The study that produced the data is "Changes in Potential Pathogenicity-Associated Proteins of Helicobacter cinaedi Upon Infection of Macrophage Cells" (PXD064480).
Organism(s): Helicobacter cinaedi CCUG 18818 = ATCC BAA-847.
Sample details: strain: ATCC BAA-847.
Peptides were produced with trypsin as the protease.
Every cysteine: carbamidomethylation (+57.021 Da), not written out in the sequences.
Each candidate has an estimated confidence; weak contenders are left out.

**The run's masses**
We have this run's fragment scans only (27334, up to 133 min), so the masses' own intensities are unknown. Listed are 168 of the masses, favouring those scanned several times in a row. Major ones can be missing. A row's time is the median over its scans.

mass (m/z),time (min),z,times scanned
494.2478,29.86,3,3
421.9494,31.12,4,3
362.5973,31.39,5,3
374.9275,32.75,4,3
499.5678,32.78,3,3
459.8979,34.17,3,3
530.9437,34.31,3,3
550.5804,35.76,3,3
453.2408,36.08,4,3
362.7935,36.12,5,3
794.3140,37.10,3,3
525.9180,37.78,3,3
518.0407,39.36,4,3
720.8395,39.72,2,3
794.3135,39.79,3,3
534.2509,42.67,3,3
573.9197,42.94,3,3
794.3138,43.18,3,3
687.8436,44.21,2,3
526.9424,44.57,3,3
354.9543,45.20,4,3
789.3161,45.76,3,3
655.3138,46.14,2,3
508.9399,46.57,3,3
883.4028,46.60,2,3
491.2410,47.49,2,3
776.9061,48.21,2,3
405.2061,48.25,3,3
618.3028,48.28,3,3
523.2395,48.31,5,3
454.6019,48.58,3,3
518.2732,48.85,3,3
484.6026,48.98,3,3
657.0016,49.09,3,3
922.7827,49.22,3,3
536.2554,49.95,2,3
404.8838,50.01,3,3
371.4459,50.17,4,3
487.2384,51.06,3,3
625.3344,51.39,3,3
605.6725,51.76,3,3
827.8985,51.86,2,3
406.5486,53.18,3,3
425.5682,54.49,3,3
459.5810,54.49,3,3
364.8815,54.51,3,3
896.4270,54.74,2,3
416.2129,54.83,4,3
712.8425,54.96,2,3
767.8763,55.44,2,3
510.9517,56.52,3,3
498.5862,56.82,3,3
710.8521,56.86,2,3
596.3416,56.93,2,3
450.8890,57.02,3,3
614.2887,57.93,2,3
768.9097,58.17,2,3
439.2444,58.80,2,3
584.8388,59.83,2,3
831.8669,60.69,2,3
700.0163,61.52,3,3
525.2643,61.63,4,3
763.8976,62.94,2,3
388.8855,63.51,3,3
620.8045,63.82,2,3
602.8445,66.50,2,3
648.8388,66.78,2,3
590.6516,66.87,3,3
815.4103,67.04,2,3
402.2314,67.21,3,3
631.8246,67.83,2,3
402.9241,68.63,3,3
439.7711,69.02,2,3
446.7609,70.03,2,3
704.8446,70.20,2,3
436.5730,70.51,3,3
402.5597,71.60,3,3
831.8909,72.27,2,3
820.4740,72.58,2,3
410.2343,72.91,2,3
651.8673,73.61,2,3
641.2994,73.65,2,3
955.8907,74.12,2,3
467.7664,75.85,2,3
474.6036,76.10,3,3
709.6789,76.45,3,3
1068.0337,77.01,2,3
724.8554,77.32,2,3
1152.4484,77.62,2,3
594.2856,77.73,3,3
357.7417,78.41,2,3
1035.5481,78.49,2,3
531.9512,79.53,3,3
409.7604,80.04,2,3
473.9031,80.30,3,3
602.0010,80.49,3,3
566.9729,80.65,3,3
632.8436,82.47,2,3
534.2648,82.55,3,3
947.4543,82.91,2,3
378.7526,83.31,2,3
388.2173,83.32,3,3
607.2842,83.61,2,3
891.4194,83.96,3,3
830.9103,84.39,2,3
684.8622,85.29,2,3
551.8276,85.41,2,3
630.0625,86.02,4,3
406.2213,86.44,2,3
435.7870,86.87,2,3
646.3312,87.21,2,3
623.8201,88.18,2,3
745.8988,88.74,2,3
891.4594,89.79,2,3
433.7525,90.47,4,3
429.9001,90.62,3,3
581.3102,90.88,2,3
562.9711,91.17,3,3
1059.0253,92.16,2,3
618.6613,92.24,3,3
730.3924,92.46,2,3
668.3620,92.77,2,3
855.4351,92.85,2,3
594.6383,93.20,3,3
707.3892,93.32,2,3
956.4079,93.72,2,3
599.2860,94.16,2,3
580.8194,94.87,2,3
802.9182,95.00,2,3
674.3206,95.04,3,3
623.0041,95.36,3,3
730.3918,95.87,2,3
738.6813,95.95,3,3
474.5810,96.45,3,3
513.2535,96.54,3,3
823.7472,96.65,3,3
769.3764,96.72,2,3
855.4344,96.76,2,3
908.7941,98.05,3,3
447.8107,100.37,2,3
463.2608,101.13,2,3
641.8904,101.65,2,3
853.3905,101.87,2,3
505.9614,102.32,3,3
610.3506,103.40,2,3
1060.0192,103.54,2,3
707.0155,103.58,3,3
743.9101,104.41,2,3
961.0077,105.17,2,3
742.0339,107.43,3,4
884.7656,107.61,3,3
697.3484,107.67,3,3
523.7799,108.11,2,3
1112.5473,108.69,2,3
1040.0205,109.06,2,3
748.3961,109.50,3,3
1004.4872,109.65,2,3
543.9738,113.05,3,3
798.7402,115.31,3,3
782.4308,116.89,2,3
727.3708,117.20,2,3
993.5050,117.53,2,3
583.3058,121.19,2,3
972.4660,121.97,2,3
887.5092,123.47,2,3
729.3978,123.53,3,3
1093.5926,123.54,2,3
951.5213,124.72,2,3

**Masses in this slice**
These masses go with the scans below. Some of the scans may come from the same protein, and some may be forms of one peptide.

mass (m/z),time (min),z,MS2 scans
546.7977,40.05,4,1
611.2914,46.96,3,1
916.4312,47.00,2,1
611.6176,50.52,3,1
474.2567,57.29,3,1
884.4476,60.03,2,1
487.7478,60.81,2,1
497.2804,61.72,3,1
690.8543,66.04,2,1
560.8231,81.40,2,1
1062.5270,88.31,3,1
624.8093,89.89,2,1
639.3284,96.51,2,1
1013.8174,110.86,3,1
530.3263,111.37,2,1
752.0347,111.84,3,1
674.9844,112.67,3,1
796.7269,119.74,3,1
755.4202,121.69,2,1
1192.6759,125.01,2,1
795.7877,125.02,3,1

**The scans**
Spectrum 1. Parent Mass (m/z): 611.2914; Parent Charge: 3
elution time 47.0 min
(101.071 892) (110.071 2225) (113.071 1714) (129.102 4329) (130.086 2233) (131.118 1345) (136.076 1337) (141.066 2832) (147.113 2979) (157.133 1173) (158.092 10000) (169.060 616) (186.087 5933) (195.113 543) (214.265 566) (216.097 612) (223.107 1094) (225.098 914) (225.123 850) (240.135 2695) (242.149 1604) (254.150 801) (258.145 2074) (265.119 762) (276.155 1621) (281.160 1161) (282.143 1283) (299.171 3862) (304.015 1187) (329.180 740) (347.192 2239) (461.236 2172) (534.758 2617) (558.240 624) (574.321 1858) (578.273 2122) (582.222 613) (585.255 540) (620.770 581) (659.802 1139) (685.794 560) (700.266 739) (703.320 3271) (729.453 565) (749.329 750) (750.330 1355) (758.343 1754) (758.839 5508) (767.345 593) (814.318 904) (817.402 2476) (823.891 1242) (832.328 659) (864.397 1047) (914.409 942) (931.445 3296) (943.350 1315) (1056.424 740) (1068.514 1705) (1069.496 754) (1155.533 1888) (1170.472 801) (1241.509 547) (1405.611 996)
Fragment matches: 101.071 -> immonium Q, 110.071 -> immonium H, 129.102 -> y1-H2O+, 130.086 -> y1-NH3+, 136.076 -> immonium Y, 147.113 -> y1+, 158.092 -> a2+, 169.060 -> b2-NH3+, 186.087 -> b2+, 216.097 -> internal-QS, 225.098 -> internal-SH, 242.149 -> internal-LQ, 258.145 -> y2-H2O+, 276.155 -> y2+, 281.160 -> b3-H2O+, 282.143 -> b3-NH3+, 299.171 -> b3+, 329.180 -> y3-H2O+, 347.192 -> y3+, 461.236 -> y4+, 534.758 -> y9++, 574.321 -> y5+, 578.273 -> y10++, 620.770 -> b11-H2O++, 659.802 -> y11++, 703.320 -> y12++, 758.343 -> y13-H2O++, 758.839 -> y13-NH3++, 767.345 -> y13++, 817.402 -> y7+, 823.891 -> y14++, 931.445 -> y8+, 1068.514 -> y9+, 1155.533 -> y10+, 1241.509 -> b11-NH3+
Interpretation: NALQSYSHNNELNAEK (0.99)

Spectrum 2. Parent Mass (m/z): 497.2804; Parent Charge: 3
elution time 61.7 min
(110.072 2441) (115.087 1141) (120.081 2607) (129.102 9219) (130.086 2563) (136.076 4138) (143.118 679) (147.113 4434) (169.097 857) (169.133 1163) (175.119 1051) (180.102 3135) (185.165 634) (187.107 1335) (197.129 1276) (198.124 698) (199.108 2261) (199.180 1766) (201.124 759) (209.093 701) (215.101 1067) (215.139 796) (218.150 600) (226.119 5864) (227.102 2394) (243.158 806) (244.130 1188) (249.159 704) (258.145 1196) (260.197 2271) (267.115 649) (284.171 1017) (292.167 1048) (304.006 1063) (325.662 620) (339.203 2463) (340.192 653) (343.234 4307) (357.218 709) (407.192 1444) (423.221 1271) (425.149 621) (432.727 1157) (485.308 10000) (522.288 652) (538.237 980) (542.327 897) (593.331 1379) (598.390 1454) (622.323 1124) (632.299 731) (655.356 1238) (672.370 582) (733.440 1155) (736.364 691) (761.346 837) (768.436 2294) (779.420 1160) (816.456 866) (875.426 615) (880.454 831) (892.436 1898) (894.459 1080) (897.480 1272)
Fragment matches: nothing assigned
Interpretation: no confident match

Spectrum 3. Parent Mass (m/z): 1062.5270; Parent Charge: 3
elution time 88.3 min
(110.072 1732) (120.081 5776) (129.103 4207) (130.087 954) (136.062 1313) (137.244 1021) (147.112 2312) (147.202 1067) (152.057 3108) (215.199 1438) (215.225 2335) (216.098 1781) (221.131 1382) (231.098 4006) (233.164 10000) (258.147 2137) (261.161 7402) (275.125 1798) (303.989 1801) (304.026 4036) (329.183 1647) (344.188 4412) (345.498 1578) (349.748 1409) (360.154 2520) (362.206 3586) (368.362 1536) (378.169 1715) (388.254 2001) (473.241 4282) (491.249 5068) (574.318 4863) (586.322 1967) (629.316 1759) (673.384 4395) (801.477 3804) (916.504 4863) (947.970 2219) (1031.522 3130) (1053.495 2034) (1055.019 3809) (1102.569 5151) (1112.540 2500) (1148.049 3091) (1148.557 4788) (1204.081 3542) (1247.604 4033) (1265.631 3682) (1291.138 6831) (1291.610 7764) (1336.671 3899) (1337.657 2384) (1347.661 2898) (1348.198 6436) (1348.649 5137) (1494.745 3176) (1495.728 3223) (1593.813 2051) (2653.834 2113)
Fragment matches: nothing assigned
Interpretation: no confident match

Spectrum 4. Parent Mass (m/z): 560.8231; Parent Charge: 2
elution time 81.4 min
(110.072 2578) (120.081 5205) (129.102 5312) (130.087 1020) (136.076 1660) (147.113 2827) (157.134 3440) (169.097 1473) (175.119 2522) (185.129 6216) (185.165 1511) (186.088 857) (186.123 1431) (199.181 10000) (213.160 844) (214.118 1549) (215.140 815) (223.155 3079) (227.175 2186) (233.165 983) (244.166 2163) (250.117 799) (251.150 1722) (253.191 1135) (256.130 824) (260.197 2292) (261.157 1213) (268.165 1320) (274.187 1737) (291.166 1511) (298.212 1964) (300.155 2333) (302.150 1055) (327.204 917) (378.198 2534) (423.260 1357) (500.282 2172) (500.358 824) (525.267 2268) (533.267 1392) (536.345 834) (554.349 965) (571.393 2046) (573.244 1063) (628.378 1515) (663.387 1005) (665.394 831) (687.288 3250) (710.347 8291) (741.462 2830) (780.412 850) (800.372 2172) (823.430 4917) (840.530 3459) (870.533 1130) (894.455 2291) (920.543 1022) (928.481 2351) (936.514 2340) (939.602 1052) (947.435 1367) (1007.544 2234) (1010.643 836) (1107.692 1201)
Fragment matches: 120.081 -> immonium F, 129.102 -> y1-H2O+, 130.087 -> y1-NH3+, 147.113 -> y1+, 157.134 -> a2+, 185.129 -> b2+, 186.123 -> y2-H2O+, 291.166 -> y3+, 298.212 -> b3+, 378.198 -> y4+, 525.267 -> y5+, 710.347 -> y7+, 823.430 -> y8+, 936.514 -> y9+, 1007.544 -> y10+
Interpretation: IAIIGQFSSGK (0.99)

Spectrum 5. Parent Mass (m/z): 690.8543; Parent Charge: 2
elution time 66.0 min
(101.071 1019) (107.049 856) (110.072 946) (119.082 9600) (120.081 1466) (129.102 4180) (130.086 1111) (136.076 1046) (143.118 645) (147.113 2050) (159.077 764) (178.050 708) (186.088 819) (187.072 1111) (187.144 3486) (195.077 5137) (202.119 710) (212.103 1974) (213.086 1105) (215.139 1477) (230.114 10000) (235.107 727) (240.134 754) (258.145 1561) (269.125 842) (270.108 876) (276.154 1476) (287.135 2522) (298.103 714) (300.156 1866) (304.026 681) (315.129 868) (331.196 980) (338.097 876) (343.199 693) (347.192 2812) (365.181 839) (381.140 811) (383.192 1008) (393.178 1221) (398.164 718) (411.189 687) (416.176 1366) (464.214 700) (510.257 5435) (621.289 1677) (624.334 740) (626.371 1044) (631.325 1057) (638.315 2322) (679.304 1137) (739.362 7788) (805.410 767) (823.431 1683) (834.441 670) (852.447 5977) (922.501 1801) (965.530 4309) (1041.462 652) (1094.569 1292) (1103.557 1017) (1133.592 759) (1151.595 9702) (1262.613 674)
Fragment matches: 101.071 -> immonium Q, 129.102 -> y1-H2O+, 130.086 -> y1-NH3+, 136.076 -> immonium Y, 147.113 -> y1+, 159.077 -> internal-GE-CO, 186.088 -> internal-QG, 187.072 -> internal-GE, 187.144 -> internal-LT-CO, 202.119 -> a2+, 212.103 -> b2-H2O+, 213.086 -> b2-NH3+, 215.139 -> internal-LT, 230.114 -> b2+, 235.107 -> internal-YA, 258.145 -> y2-H2O+, 269.125 -> b3-H2O+, 270.108 -> b3-NH3+, 276.154 -> y2+, 287.135 -> b3+, 300.156 -> internal-GEL, 315.129 -> internal-QGE, 343.199 -> internal-LTQ, 347.192 -> y3+, 393.178 -> internal-TQY, 398.164 -> b4-H2O+, 416.176 -> b4+, 464.214 -> internal-TQYA, 510.257 -> y4+, 621.289 -> y5-NH3+, 624.334 -> b6-H2O+, 631.325 -> y11-H2O++, 638.315 -> y5+, 739.362 -> y6+, 834.441 -> y7-H2O+, 852.447 -> y7+, 965.530 -> y8+, 1094.569 -> y9+, 1133.592 -> y10-H2O+, 1151.595 -> y10+
Interpretation: TQGELLTQYAEK (0.99)

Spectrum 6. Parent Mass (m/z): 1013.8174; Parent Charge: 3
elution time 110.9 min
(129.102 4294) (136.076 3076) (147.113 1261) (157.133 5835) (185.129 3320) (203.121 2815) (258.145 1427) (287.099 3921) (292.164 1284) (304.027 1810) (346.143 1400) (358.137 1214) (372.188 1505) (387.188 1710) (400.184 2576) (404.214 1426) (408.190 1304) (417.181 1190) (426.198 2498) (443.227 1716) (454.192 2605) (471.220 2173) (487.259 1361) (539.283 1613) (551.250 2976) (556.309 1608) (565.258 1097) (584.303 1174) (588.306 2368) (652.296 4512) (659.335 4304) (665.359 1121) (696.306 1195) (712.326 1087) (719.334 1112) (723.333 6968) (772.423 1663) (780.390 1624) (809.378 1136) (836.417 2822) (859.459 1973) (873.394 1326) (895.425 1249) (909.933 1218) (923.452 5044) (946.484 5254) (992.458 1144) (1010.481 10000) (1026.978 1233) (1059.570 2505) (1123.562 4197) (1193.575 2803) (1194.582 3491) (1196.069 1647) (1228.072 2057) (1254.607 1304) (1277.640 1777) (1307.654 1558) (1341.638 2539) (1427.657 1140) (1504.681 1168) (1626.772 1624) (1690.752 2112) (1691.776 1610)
Fragment matches: nothing assigned
Interpretation: no confident match

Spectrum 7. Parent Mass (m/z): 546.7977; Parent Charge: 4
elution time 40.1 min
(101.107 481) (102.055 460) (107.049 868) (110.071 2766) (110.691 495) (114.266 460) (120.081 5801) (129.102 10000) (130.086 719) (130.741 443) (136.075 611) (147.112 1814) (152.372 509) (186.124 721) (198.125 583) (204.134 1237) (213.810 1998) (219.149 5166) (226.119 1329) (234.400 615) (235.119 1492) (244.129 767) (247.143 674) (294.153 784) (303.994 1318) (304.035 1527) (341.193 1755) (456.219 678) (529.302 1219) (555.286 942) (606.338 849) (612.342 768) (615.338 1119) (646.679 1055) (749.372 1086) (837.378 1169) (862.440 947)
Fragment matches: nothing assigned
Interpretation: no reliable match

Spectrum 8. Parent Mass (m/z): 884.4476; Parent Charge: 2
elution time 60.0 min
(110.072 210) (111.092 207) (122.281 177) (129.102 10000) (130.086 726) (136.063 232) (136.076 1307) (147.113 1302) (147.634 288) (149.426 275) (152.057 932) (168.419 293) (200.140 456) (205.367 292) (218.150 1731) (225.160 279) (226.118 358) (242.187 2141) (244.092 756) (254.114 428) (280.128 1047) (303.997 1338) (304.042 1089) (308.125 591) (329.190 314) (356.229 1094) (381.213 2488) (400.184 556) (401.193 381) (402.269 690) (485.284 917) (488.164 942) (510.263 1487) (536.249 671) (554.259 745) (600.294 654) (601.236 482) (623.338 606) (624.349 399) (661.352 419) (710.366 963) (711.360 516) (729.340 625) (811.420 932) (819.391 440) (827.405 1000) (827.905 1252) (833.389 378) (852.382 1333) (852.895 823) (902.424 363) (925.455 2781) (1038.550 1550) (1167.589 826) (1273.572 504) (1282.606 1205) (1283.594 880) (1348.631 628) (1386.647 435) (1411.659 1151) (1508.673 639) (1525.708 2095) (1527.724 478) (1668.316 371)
Fragment matches: 129.102 -> y1-H2O+, 130.086 -> y1-NH3+, 136.076 -> immonium Y, 147.113 -> y1+, 200.140 -> y2-H2O+, 218.150 -> y2+, 225.160 -> b2-NH3+, 242.187 -> b2+, 244.092 -> internal-NE, 356.229 -> b3+, 381.213 -> y3+, 488.164 -> internal-NEDE, 510.263 -> y4+, 600.294 -> b5+, 623.338 -> y5+, 710.366 -> y6+, 729.340 -> b6+, 811.420 -> y7+, 827.405 -> y14++, 827.905 -> y14++ M+1, 925.455 -> y8+, 1038.550 -> y9+, 1167.589 -> y10+, 1282.606 -> y11+, 1411.659 -> y12+, 1508.673 -> y13-NH3+, 1525.708 -> y13+
Interpretation: LKNEDEINTSLEYAK isolated at M+1 (0.99)

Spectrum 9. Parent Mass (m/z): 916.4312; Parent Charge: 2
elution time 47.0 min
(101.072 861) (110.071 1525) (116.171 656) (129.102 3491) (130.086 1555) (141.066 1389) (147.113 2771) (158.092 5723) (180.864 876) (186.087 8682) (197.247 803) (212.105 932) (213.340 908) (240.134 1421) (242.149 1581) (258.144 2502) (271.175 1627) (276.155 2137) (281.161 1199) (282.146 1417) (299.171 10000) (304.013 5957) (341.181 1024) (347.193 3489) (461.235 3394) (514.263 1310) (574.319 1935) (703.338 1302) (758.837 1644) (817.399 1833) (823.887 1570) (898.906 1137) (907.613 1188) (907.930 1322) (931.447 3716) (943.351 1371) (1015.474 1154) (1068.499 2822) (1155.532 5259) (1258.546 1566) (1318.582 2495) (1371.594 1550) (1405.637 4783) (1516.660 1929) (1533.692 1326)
Same neutral mass as scan 1, at another charge and at about the same time. Shared peaks include that scan's y3+, y4+, y5+, y7+, y8+, y9+, y10+ and y14++.
Fragment matches: 101.072 -> immonium Q, 110.071 -> immonium H, 129.102 -> y1-H2O+, 130.086 -> y1-NH3+, 147.113 -> y1+, 158.092 -> a2+, 186.087 -> b2+, 242.149 -> internal-LQ, 258.144 -> y2-H2O+, 271.175 -> a3+, 276.155 -> y2+, 281.161 -> b3-H2O+, 282.146 -> b3-NH3+, 299.171 -> b3+, 347.193 -> y3+, 461.235 -> y4+, 514.263 -> b5+, 574.319 -> y5+, 758.837 -> y13-NH3++, 817.399 -> y7+, 823.887 -> y14++, 931.447 -> y8+, 1068.499 -> y9+, 1155.532 -> y10+, 1258.546 -> b11+, 1405.637 -> y12+, 1516.660 -> y13-NH3+, 1533.692 -> y13+
Interpretation: NALQSYSHNNELNAEK (0.99)

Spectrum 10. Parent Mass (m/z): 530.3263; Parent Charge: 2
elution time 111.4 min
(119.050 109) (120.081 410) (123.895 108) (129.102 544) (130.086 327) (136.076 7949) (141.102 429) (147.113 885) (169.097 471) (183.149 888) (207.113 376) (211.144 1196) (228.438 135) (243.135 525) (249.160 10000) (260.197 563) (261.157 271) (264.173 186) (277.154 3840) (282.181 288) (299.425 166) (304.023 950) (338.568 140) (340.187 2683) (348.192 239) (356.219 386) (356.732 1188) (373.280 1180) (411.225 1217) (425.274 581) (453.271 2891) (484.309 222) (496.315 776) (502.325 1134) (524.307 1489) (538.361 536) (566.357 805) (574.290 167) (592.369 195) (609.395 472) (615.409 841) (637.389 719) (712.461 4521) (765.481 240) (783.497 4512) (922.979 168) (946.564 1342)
Fragment matches: 129.102 -> y1-H2O+, 130.086 -> y1-NH3+, 136.076 -> immonium Y, 141.102 -> internal-AP-CO, 147.113 -> y1+, 169.097 -> internal-AP, 183.149 -> internal-PL-CO, 211.144 -> internal-PL, 243.135 -> internal-LE, 249.160 -> a2+, 260.197 -> y2+, 277.154 -> b2+, 282.181 -> internal-APL, 340.187 -> internal-PLE, 348.192 -> b3+, 356.219 -> internal-LEL, 356.732 -> y6++, 373.280 -> y3+, 411.225 -> internal-APLE, 453.271 -> internal-PLEL, 484.309 -> y4-H2O+, 502.325 -> y4+, 566.357 -> internal-PLELL, 615.409 -> y5+, 712.461 -> y6+, 765.481 -> y7-H2O+, 783.497 -> y7+, 946.564 -> y8+
Interpretation: LYAPLELLK (0.99)

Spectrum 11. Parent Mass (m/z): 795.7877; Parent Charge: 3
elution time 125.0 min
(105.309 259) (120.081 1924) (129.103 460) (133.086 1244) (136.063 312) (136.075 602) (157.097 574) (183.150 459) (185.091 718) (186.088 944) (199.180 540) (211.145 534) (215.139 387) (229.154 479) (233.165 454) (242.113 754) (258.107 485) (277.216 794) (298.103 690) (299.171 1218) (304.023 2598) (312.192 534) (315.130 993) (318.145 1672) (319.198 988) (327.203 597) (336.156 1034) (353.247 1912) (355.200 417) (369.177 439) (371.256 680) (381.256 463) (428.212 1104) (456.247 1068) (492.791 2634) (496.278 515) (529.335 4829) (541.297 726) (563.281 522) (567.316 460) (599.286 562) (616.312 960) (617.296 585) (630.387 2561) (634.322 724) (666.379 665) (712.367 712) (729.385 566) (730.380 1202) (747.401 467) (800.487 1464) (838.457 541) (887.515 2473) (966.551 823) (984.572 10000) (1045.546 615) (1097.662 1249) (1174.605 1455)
Fragment matches: 120.081 -> immonium F, 129.103 -> y1-H2O+, 157.097 -> internal-PS-CO, 183.150 -> internal-LP-CO, 185.091 -> internal-PS, 186.088 -> internal-NA, 211.145 -> internal-LP, 215.139 -> internal-IT, 242.113 -> internal-PSG, 258.107 -> internal-QE, 299.171 -> internal-LNA, 312.192 -> internal-ITP, 315.130 -> internal-GQE, 318.145 -> b3-H2O+, 319.198 -> y3+, 336.156 -> b3+, 355.200 -> internal-LPSG, 428.212 -> internal-LGQE, 456.247 -> internal-PSGIT, 492.791 -> y10++, 529.335 -> y5+, 563.281 -> b5+, 616.312 -> b6-H2O+, 617.296 -> b6-NH3+, 630.387 -> y6+, 634.322 -> b6+, 729.385 -> b7-H2O+, 730.380 -> b7-NH3+, 747.401 -> b7+, 800.487 -> y8+, 887.515 -> y9+, 966.551 -> y10-H2O+, 984.572 -> y10+, 1097.662 -> y11+, 1174.605 -> b11+
Interpretation: STFLNALLGQEILPSGITPITAK isolated at M+1 (0.99)

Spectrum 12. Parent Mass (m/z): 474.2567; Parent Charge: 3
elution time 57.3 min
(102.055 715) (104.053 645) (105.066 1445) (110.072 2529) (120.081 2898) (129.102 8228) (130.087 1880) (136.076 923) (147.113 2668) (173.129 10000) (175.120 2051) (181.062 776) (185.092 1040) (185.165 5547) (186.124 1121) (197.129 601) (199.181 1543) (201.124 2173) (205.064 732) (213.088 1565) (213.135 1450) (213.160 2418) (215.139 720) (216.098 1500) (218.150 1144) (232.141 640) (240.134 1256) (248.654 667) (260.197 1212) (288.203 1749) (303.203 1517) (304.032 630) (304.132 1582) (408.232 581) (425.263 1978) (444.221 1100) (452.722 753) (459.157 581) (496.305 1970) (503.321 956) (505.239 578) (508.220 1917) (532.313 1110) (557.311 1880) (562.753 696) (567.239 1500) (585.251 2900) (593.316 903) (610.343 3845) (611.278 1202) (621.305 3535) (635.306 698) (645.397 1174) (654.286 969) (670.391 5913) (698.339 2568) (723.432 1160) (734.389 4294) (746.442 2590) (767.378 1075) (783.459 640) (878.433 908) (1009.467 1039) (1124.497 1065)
Fragment matches: 102.055 -> immonium E, 110.072 -> immonium H, 175.120 -> y1+, 181.062 -> b2-H2O+, 213.135 -> y3++, 248.654 -> y4++, 288.203 -> y2+, 408.232 -> y3-NH3+, 425.263 -> y3+, 496.305 -> y4+, 567.239 -> b5-H2O+, 585.251 -> b5+, 593.316 -> y5-NH3+, 610.343 -> y5+, 698.339 -> b6+, 723.432 -> y6+
Interpretation: (pyro)-QSEKEIINAHIR (0.99)
Probably co-isolated: ISPDMDKDEMLK [z=3] - 147.113 -> y1+, 201.124 -> b2+, 260.197 -> y2+, 635.306 -> y5+, 878.433 -> y7+, 1009.467 -> y8+, 1124.497 -> y9+

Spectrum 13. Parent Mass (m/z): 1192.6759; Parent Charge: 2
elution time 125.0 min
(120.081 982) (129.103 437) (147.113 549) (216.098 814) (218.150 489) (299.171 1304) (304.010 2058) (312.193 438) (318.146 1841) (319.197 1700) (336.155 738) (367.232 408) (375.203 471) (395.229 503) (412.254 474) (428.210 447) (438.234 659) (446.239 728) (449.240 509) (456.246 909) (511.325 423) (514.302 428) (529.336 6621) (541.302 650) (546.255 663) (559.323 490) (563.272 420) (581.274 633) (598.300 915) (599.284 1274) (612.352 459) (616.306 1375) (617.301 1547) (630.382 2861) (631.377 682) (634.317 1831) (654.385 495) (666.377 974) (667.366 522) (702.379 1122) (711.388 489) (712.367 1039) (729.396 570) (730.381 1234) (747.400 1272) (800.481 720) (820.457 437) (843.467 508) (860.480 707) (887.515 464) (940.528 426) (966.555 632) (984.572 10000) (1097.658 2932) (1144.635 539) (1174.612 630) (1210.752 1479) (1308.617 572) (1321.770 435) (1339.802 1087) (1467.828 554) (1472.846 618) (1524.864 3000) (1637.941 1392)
Fragment matches: 120.081 -> immonium F, 129.103 -> y1-H2O+, 147.113 -> y1+, 218.150 -> y2+, 299.171 -> internal-LNA, 312.193 -> internal-ITP, 318.146 -> b3-H2O+, 319.197 -> y3+, 336.155 -> b3+, 375.203 -> internal-FLN, 412.254 -> internal-LNAL, 446.239 -> internal-FLNA, 449.240 -> b4+, 456.246 -> internal-PSGIT, 511.325 -> y5-H2O+, 529.336 -> y5+, 546.255 -> b5-NH3+, 563.272 -> b5+, 616.306 -> b6-H2O+, 617.301 -> b6-NH3+, 630.382 -> y6+, 634.317 -> b6+, 729.396 -> b7-H2O+, 730.381 -> b7-NH3+, 747.400 -> b7+, 800.481 -> y8+, 843.467 -> b8-NH3+, 860.480 -> b8+, 887.515 -> y9+, 966.555 -> y10-H2O+, 984.572 -> y10+, 1097.658 -> y11+, 1174.612 -> b11+, 1210.752 -> y12+, 1321.770 -> y13-H2O+, 1339.802 -> y13+, 1467.828 -> y14+, 1524.864 -> y15+, 1637.941 -> y16+
Interpretation: STFLNALLGQEILPSGITPITAK (0.99)

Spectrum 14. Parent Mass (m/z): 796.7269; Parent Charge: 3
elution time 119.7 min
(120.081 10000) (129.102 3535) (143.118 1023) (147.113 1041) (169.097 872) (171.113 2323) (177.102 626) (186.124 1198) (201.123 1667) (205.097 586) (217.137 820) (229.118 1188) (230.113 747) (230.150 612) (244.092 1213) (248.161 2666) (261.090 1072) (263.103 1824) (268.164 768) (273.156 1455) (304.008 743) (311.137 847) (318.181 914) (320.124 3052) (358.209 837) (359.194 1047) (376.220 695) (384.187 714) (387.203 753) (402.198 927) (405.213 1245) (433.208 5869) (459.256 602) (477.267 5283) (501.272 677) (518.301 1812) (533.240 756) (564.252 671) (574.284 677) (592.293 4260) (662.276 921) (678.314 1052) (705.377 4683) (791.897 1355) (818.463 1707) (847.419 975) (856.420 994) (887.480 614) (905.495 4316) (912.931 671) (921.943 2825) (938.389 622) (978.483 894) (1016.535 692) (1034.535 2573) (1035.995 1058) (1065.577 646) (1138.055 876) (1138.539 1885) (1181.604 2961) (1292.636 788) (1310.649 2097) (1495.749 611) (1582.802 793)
Fragment matches: 120.081 -> immonium F, 129.102 -> y1-H2O+, 143.118 -> a2+, 147.113 -> y1+, 171.113 -> b2+, 177.102 -> internal-GF-CO, 186.124 -> internal-GK, 201.123 -> internal-SL, 205.097 -> internal-GF, 229.118 -> internal-DI, 230.113 -> internal-TQ, 230.150 -> y2-H2O+, 248.161 -> y2+, 261.090 -> internal-ME, 263.103 -> internal-FD, 273.156 -> internal-SGK, 318.181 -> b3+, 320.124 -> internal-GFD, 358.209 -> y3-H2O+, 359.194 -> y3-NH3+, 376.220 -> y3+, 402.198 -> internal-ESGK, 405.213 -> a4+, 433.208 -> b4+, 459.256 -> y4-H2O+, 477.267 -> y4+, 574.284 -> y5-H2O+, 592.293 -> y5+, 705.377 -> y6+, 791.897 -> y14++, 818.463 -> y7+, 847.419 -> y15-H2O++, 856.420 -> y15++, 887.480 -> y8-H2O+, 905.495 -> y8+, 912.931 -> y16-H2O++, 921.943 -> y16++, 978.483 -> y17++, 1016.535 -> y9-H2O+, 1034.535 -> y9+, 1035.995 -> y18++, 1138.055 -> y20++, 1181.604 -> y10+, 1292.636 -> y11-H2O+, 1310.649 -> y11+, 1495.749 -> y13+, 1582.802 -> y14+
Interpretation: LGFDIMESGKEFESLLDTQTK (0.99)

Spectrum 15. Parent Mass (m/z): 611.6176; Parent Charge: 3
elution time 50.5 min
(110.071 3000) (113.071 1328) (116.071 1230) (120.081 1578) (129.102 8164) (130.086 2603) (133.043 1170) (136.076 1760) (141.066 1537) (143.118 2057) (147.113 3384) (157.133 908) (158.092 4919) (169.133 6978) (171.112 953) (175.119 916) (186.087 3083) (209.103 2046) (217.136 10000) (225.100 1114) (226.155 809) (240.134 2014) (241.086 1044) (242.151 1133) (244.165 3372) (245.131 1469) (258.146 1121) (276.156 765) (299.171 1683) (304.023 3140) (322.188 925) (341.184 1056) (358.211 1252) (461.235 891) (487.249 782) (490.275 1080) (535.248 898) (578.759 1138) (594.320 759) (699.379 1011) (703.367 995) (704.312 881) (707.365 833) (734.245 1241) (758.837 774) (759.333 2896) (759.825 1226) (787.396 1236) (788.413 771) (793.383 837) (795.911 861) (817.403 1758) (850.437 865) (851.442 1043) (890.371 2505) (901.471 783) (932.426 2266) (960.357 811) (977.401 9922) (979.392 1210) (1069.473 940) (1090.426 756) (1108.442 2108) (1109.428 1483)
Relative to scan 1, this peptide measures about 0.98 Da heavier. The peaks in common include scan 1's b2+, b3+, y1+, y2+, y4+ and y7+. Shifted by that mass, divided by the ion's charge: that scan's y8+ to 932.426, y9++ to 535.248, y10++ to 578.759.
Fragment matches: 110.071 -> immonium H, 129.102 -> y1-H2O+, 130.086 -> y1-NH3+, 136.076 -> immonium Y, 147.113 -> y1+, 158.092 -> a2+, 186.087 -> b2+, 258.146 -> y2-H2O+, 276.156 -> y2+, 299.171 -> b3+, 461.235 -> y4+, 535.248 -> y9++, 578.759 -> y10++, 703.367 -> y6+, 758.837 -> y13-H2O++, 759.333 -> y13-NH3++, 817.403 -> y7+, 932.426 -> y8+
Interpretation: NALQSYSHN(deam)NELNAEK (0.95)

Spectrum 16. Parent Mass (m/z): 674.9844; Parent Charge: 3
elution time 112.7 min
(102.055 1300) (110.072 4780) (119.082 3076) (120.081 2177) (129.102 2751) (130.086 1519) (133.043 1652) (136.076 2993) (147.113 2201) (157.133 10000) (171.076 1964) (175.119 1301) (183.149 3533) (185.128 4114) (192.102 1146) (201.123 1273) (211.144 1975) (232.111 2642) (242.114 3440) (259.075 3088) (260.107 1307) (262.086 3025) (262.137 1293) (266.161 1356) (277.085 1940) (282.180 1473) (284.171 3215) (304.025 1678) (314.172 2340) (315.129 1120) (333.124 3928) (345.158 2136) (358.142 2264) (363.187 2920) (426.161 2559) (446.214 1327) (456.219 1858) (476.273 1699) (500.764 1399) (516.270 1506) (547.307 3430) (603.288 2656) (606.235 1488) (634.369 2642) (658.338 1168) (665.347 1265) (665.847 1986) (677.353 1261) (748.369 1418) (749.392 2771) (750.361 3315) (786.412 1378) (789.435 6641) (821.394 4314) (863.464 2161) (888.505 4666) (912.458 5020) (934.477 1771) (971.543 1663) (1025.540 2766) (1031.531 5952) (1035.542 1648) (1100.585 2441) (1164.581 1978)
Fragment matches: 102.055 -> immonium E, 110.072 -> immonium H, 120.081 -> immonium F, 129.102 -> y1-H2O+, 130.086 -> y1-NH3+, 133.043 -> immonium C(cam), 147.113 -> y1+, 262.086 -> b2+, 266.161 -> y2-H2O+, 282.180 -> internal-PLA, 284.171 -> y2+, 333.124 -> b3+, 345.158 -> internal-CAL, 456.219 -> y4+, 516.270 -> y9++, 603.288 -> y5+, 606.235 -> b5+, 750.361 -> y6+, 821.394 -> y7+, 934.477 -> y8+, 1031.531 -> y9+
Interpretation: TCALCVEGTPLAFFGDHK (0.99)
Probably co-isolated: AIEM(ox)VLEALTDK [z=2] - 185.128 -> b2+, 262.137 -> y2+, 314.172 -> b3+, 363.187 -> y3+, 476.273 -> y4+, 547.307 -> y5+, 789.435 -> y7+, 888.505 -> y8+, 1035.542 -> y9+, 1164.581 -> y10+

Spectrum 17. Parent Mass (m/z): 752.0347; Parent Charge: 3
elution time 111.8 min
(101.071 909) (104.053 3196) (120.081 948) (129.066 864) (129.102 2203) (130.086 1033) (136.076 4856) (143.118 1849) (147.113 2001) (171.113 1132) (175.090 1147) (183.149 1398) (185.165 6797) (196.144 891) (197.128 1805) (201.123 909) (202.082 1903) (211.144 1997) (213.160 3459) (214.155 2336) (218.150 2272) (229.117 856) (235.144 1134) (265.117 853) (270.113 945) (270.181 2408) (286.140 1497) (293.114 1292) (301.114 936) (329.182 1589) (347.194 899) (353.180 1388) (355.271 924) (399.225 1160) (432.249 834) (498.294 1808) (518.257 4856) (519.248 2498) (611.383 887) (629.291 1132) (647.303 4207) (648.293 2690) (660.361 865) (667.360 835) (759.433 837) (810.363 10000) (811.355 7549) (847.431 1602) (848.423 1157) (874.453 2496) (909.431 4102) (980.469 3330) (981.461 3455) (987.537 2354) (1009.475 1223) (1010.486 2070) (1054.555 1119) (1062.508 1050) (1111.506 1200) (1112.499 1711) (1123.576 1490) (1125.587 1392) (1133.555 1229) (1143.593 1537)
Fragment matches: nothing assigned
Interpretation: no reliable match

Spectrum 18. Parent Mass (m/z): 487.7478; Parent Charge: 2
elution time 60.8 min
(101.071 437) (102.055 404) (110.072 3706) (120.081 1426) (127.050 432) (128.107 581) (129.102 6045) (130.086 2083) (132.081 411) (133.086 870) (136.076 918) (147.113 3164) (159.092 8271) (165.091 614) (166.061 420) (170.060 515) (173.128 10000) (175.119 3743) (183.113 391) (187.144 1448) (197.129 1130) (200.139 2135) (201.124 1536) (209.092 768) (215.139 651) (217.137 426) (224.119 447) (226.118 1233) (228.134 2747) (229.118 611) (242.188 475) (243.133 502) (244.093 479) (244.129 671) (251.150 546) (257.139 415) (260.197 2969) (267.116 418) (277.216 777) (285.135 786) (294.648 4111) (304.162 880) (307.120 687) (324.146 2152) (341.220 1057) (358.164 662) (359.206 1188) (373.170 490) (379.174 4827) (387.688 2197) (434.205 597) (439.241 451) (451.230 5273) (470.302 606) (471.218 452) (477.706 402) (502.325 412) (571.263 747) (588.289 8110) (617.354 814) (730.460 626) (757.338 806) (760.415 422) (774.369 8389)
Fragment matches: 102.055 -> immonium E, 110.072 -> immonium H, 120.081 -> immonium F, 159.092 -> immonium W, 173.128 -> a2+, 175.119 -> y1+, 183.113 -> b2-H2O+, 201.124 -> b2+, 257.139 -> internal-HF-CO, 285.135 -> internal-HF, 294.648 -> y4++, 304.162 -> y2+, 324.146 -> internal-WH, 359.206 -> a3+, 379.174 -> y5-NH3++, 387.688 -> y5++, 434.205 -> y3-NH3+, 451.230 -> y3+, 471.218 -> internal-WHF, 571.263 -> y4-NH3+, 588.289 -> y4+, 757.338 -> y5-NH3+, 774.369 -> y5+
Interpretation: SIWHFER (0.99)

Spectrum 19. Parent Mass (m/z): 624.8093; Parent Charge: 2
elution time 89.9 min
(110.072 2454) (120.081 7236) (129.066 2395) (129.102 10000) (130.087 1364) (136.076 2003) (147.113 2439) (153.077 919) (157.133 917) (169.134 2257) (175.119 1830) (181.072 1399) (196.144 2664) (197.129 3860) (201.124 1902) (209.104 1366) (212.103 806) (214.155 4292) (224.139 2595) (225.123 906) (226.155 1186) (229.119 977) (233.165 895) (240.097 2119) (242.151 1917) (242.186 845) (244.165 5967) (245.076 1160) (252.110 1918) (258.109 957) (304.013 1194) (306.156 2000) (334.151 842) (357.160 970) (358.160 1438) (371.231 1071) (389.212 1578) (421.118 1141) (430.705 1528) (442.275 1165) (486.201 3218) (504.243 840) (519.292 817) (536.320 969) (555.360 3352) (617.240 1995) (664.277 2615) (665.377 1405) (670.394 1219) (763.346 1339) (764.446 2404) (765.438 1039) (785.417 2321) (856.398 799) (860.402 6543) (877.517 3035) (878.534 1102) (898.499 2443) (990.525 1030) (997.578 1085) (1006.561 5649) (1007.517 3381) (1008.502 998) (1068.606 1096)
Fragment matches: 120.081 -> immonium F, 129.102 -> y1-H2O+, 130.087 -> y1-NH3+, 147.113 -> y1+, 214.155 -> a2+, 224.139 -> b2-H2O+, 225.123 -> b2-NH3+, 226.155 -> y2-H2O+, 242.151 -> b2+, 244.165 -> y2+, 357.160 -> internal-PVC, 389.212 -> b3+, 421.118 -> internal-CEM, 430.705 -> y7++, 486.201 -> internal-PVCE, 504.243 -> y4+, 617.240 -> internal-PVCEM, 664.277 -> y5+, 763.346 -> y6+, 856.398 -> b7-H2O+, 860.402 -> y7+
Interpretation: QLFPVCEMPK (0.99)

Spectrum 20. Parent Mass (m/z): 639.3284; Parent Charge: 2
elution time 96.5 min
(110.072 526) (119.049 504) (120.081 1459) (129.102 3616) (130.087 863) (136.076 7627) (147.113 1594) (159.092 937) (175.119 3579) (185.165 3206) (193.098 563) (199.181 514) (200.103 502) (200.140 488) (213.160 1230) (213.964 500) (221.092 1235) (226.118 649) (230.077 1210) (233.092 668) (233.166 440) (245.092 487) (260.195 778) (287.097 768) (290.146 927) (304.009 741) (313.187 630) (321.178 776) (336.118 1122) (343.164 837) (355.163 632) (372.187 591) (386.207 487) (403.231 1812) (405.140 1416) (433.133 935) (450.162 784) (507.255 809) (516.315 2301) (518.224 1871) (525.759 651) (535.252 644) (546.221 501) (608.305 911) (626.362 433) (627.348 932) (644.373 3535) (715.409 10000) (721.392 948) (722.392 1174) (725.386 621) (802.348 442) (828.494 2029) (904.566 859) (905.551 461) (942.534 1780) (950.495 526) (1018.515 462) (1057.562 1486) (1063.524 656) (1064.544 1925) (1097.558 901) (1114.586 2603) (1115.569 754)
Fragment matches: 136.076 -> immonium Y, 175.119 -> y1+, 193.098 -> a2+, 200.103 -> internal-AQ, 221.092 -> b2+, 230.077 -> internal-DN, 287.097 -> internal-GDN, 290.146 -> y2+, 313.187 -> internal-LAQ, 336.118 -> b3+, 343.164 -> internal-DNL, 386.207 -> y3-NH3+, 403.231 -> y3+, 433.133 -> b4-NH3+, 450.162 -> b4+, 516.315 -> y4+, 546.221 -> b5-NH3+, 626.362 -> y5-H2O+, 627.348 -> y5-NH3+, 644.373 -> y5+, 715.409 -> y6+, 828.494 -> y7+, 942.534 -> y8+, 1057.562 -> y9+, 1097.558 -> y10-NH3+, 1114.586 -> y10+
Interpretation: YGDNLAQILDR (0.99)
Probably co-isolated: IVNDILTWSSK [z=2] - 147.113 -> y1+, 213.160 -> b2+, 321.178 -> y3+, 507.255 -> y4+, 608.305 -> y5+, 721.392 -> y6+

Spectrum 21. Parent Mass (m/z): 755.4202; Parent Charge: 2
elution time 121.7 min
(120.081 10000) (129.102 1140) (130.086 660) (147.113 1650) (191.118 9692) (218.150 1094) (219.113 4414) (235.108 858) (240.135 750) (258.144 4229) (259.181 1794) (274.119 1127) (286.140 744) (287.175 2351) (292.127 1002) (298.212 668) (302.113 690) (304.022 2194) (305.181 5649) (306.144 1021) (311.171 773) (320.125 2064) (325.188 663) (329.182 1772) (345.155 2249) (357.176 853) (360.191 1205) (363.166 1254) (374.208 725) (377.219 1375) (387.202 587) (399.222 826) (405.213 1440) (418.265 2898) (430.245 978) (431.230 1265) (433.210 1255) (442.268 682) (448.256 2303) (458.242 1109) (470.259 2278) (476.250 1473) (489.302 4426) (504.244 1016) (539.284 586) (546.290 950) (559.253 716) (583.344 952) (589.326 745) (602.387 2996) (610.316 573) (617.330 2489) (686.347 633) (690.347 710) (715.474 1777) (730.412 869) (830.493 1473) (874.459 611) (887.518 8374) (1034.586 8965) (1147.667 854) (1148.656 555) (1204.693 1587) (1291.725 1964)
Fragment matches: 120.081 -> immonium F, 129.102 -> y1-H2O+, 130.086 -> y1-NH3+, 147.113 -> y1+, 191.118 -> a2+, 218.150 -> y2+, 219.113 -> b2+, 235.108 -> internal-FS, 240.135 -> internal-SGL-H2O, 258.144 -> internal-SGL, 274.119 -> internal-FSG-H2O, 286.140 -> internal-GDI, 287.175 -> y3-H2O+, 292.127 -> internal-FSG, 298.212 -> internal-IIA, 305.181 -> y3+, 306.144 -> b3+, 320.125 -> internal-FGD, 345.155 -> b4-H2O+, 363.166 -> b4+, 399.222 -> internal-GDII, 405.213 -> internal-FSGL, 418.265 -> y4+, 433.210 -> internal-LFGD, 448.256 -> a5+, 458.242 -> b5-H2O+, 476.250 -> b5+, 489.302 -> y5+, 602.387 -> y6+, 715.474 -> y7+, 830.493 -> y8+, 887.518 -> y9+, 1034.586 -> y10+, 1147.667 -> y11+, 1204.693 -> y12+, 1291.725 -> y13+
Interpretation: AFSGLFGDIIAISAK (0.99)

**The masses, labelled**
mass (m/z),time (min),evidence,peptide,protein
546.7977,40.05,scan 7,unknown,-
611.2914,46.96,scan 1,NALQSYSHNNELNAEK,ATP/GTP binding protein (A0AAI8MKK7)
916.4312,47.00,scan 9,NALQSYSHNNELNAEK,ATP/GTP binding protein (A0AAI8MKK7)
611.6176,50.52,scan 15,NALQSYSHN(deam)NELNAEK,ATP/GTP binding protein (A0AAI8MKK7)
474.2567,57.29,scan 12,(pyro)-QSEKEIINAHIR,ATP/GTP binding protein (A0AAI8MKK7)
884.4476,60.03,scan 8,LKNEDEINTSLEYAK isolated at M+1,ATP/GTP binding protein (A0AAI8MKK7)
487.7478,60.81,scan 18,SIWHFER,ATP/GTP binding protein (A0AAI8MKK7)
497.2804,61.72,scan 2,unknown,-
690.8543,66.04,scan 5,TQGELLTQYAEK,ATP/GTP binding protein (A0AAI8MKK7)
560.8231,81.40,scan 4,IAIIGQFSSGK,ATP/GTP binding protein (A0AAI8MKK7)
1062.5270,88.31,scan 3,unknown,-
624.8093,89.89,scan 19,QLFPVCEMPK,Uncharacterized protein (A0AAI8QGJ4)
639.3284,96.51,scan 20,YGDNLAQILDR,Uncharacterized protein (A0AAI8QGJ4)
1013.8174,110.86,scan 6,unknown,-
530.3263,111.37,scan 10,LYAPLELLK,ATP/GTP binding protein (A0AAI8MKK7)
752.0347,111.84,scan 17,unknown,-
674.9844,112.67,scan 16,TCALCVEGTPLAFFGDHK,Uncharacterized protein (A0AAI8QGJ4)
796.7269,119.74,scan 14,LGFDIMESGKEFESLLDTQTK,ATP/GTP binding protein (A0AAI8MKK7)
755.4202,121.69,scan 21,AFSGLFGDIIAISAK,ATP/GTP binding protein (A0AAI8MKK7)
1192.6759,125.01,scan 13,STFLNALLGQEILPSGITPITAK,ATP/GTP binding protein (A0AAI8MKK7)
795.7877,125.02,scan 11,STFLNALLGQEILPSGITPITAK isolated at M+1,ATP/GTP binding protein (A0AAI8MKK7)

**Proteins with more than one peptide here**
- Scans 1, 4, 5, 8, 9, 10, 11, 12, 13, 14, 15, 18 and 21: 10 peptides of ATP/GTP binding protein (HCBAA847_0053, A0AAI8MKK7). These scans cover residues 78-111, 156-164, 207-218, 234-248, 250-280, 436-456, 580-586 and 594-605 of its 631 residues.
- Scans 16, 19 and 20: 3 peptides of Uncharacterized protein (HCBAA847_0573, A0AAI8QGJ4). These scans cover residues 315-342 and 402-412 of its 566 residues.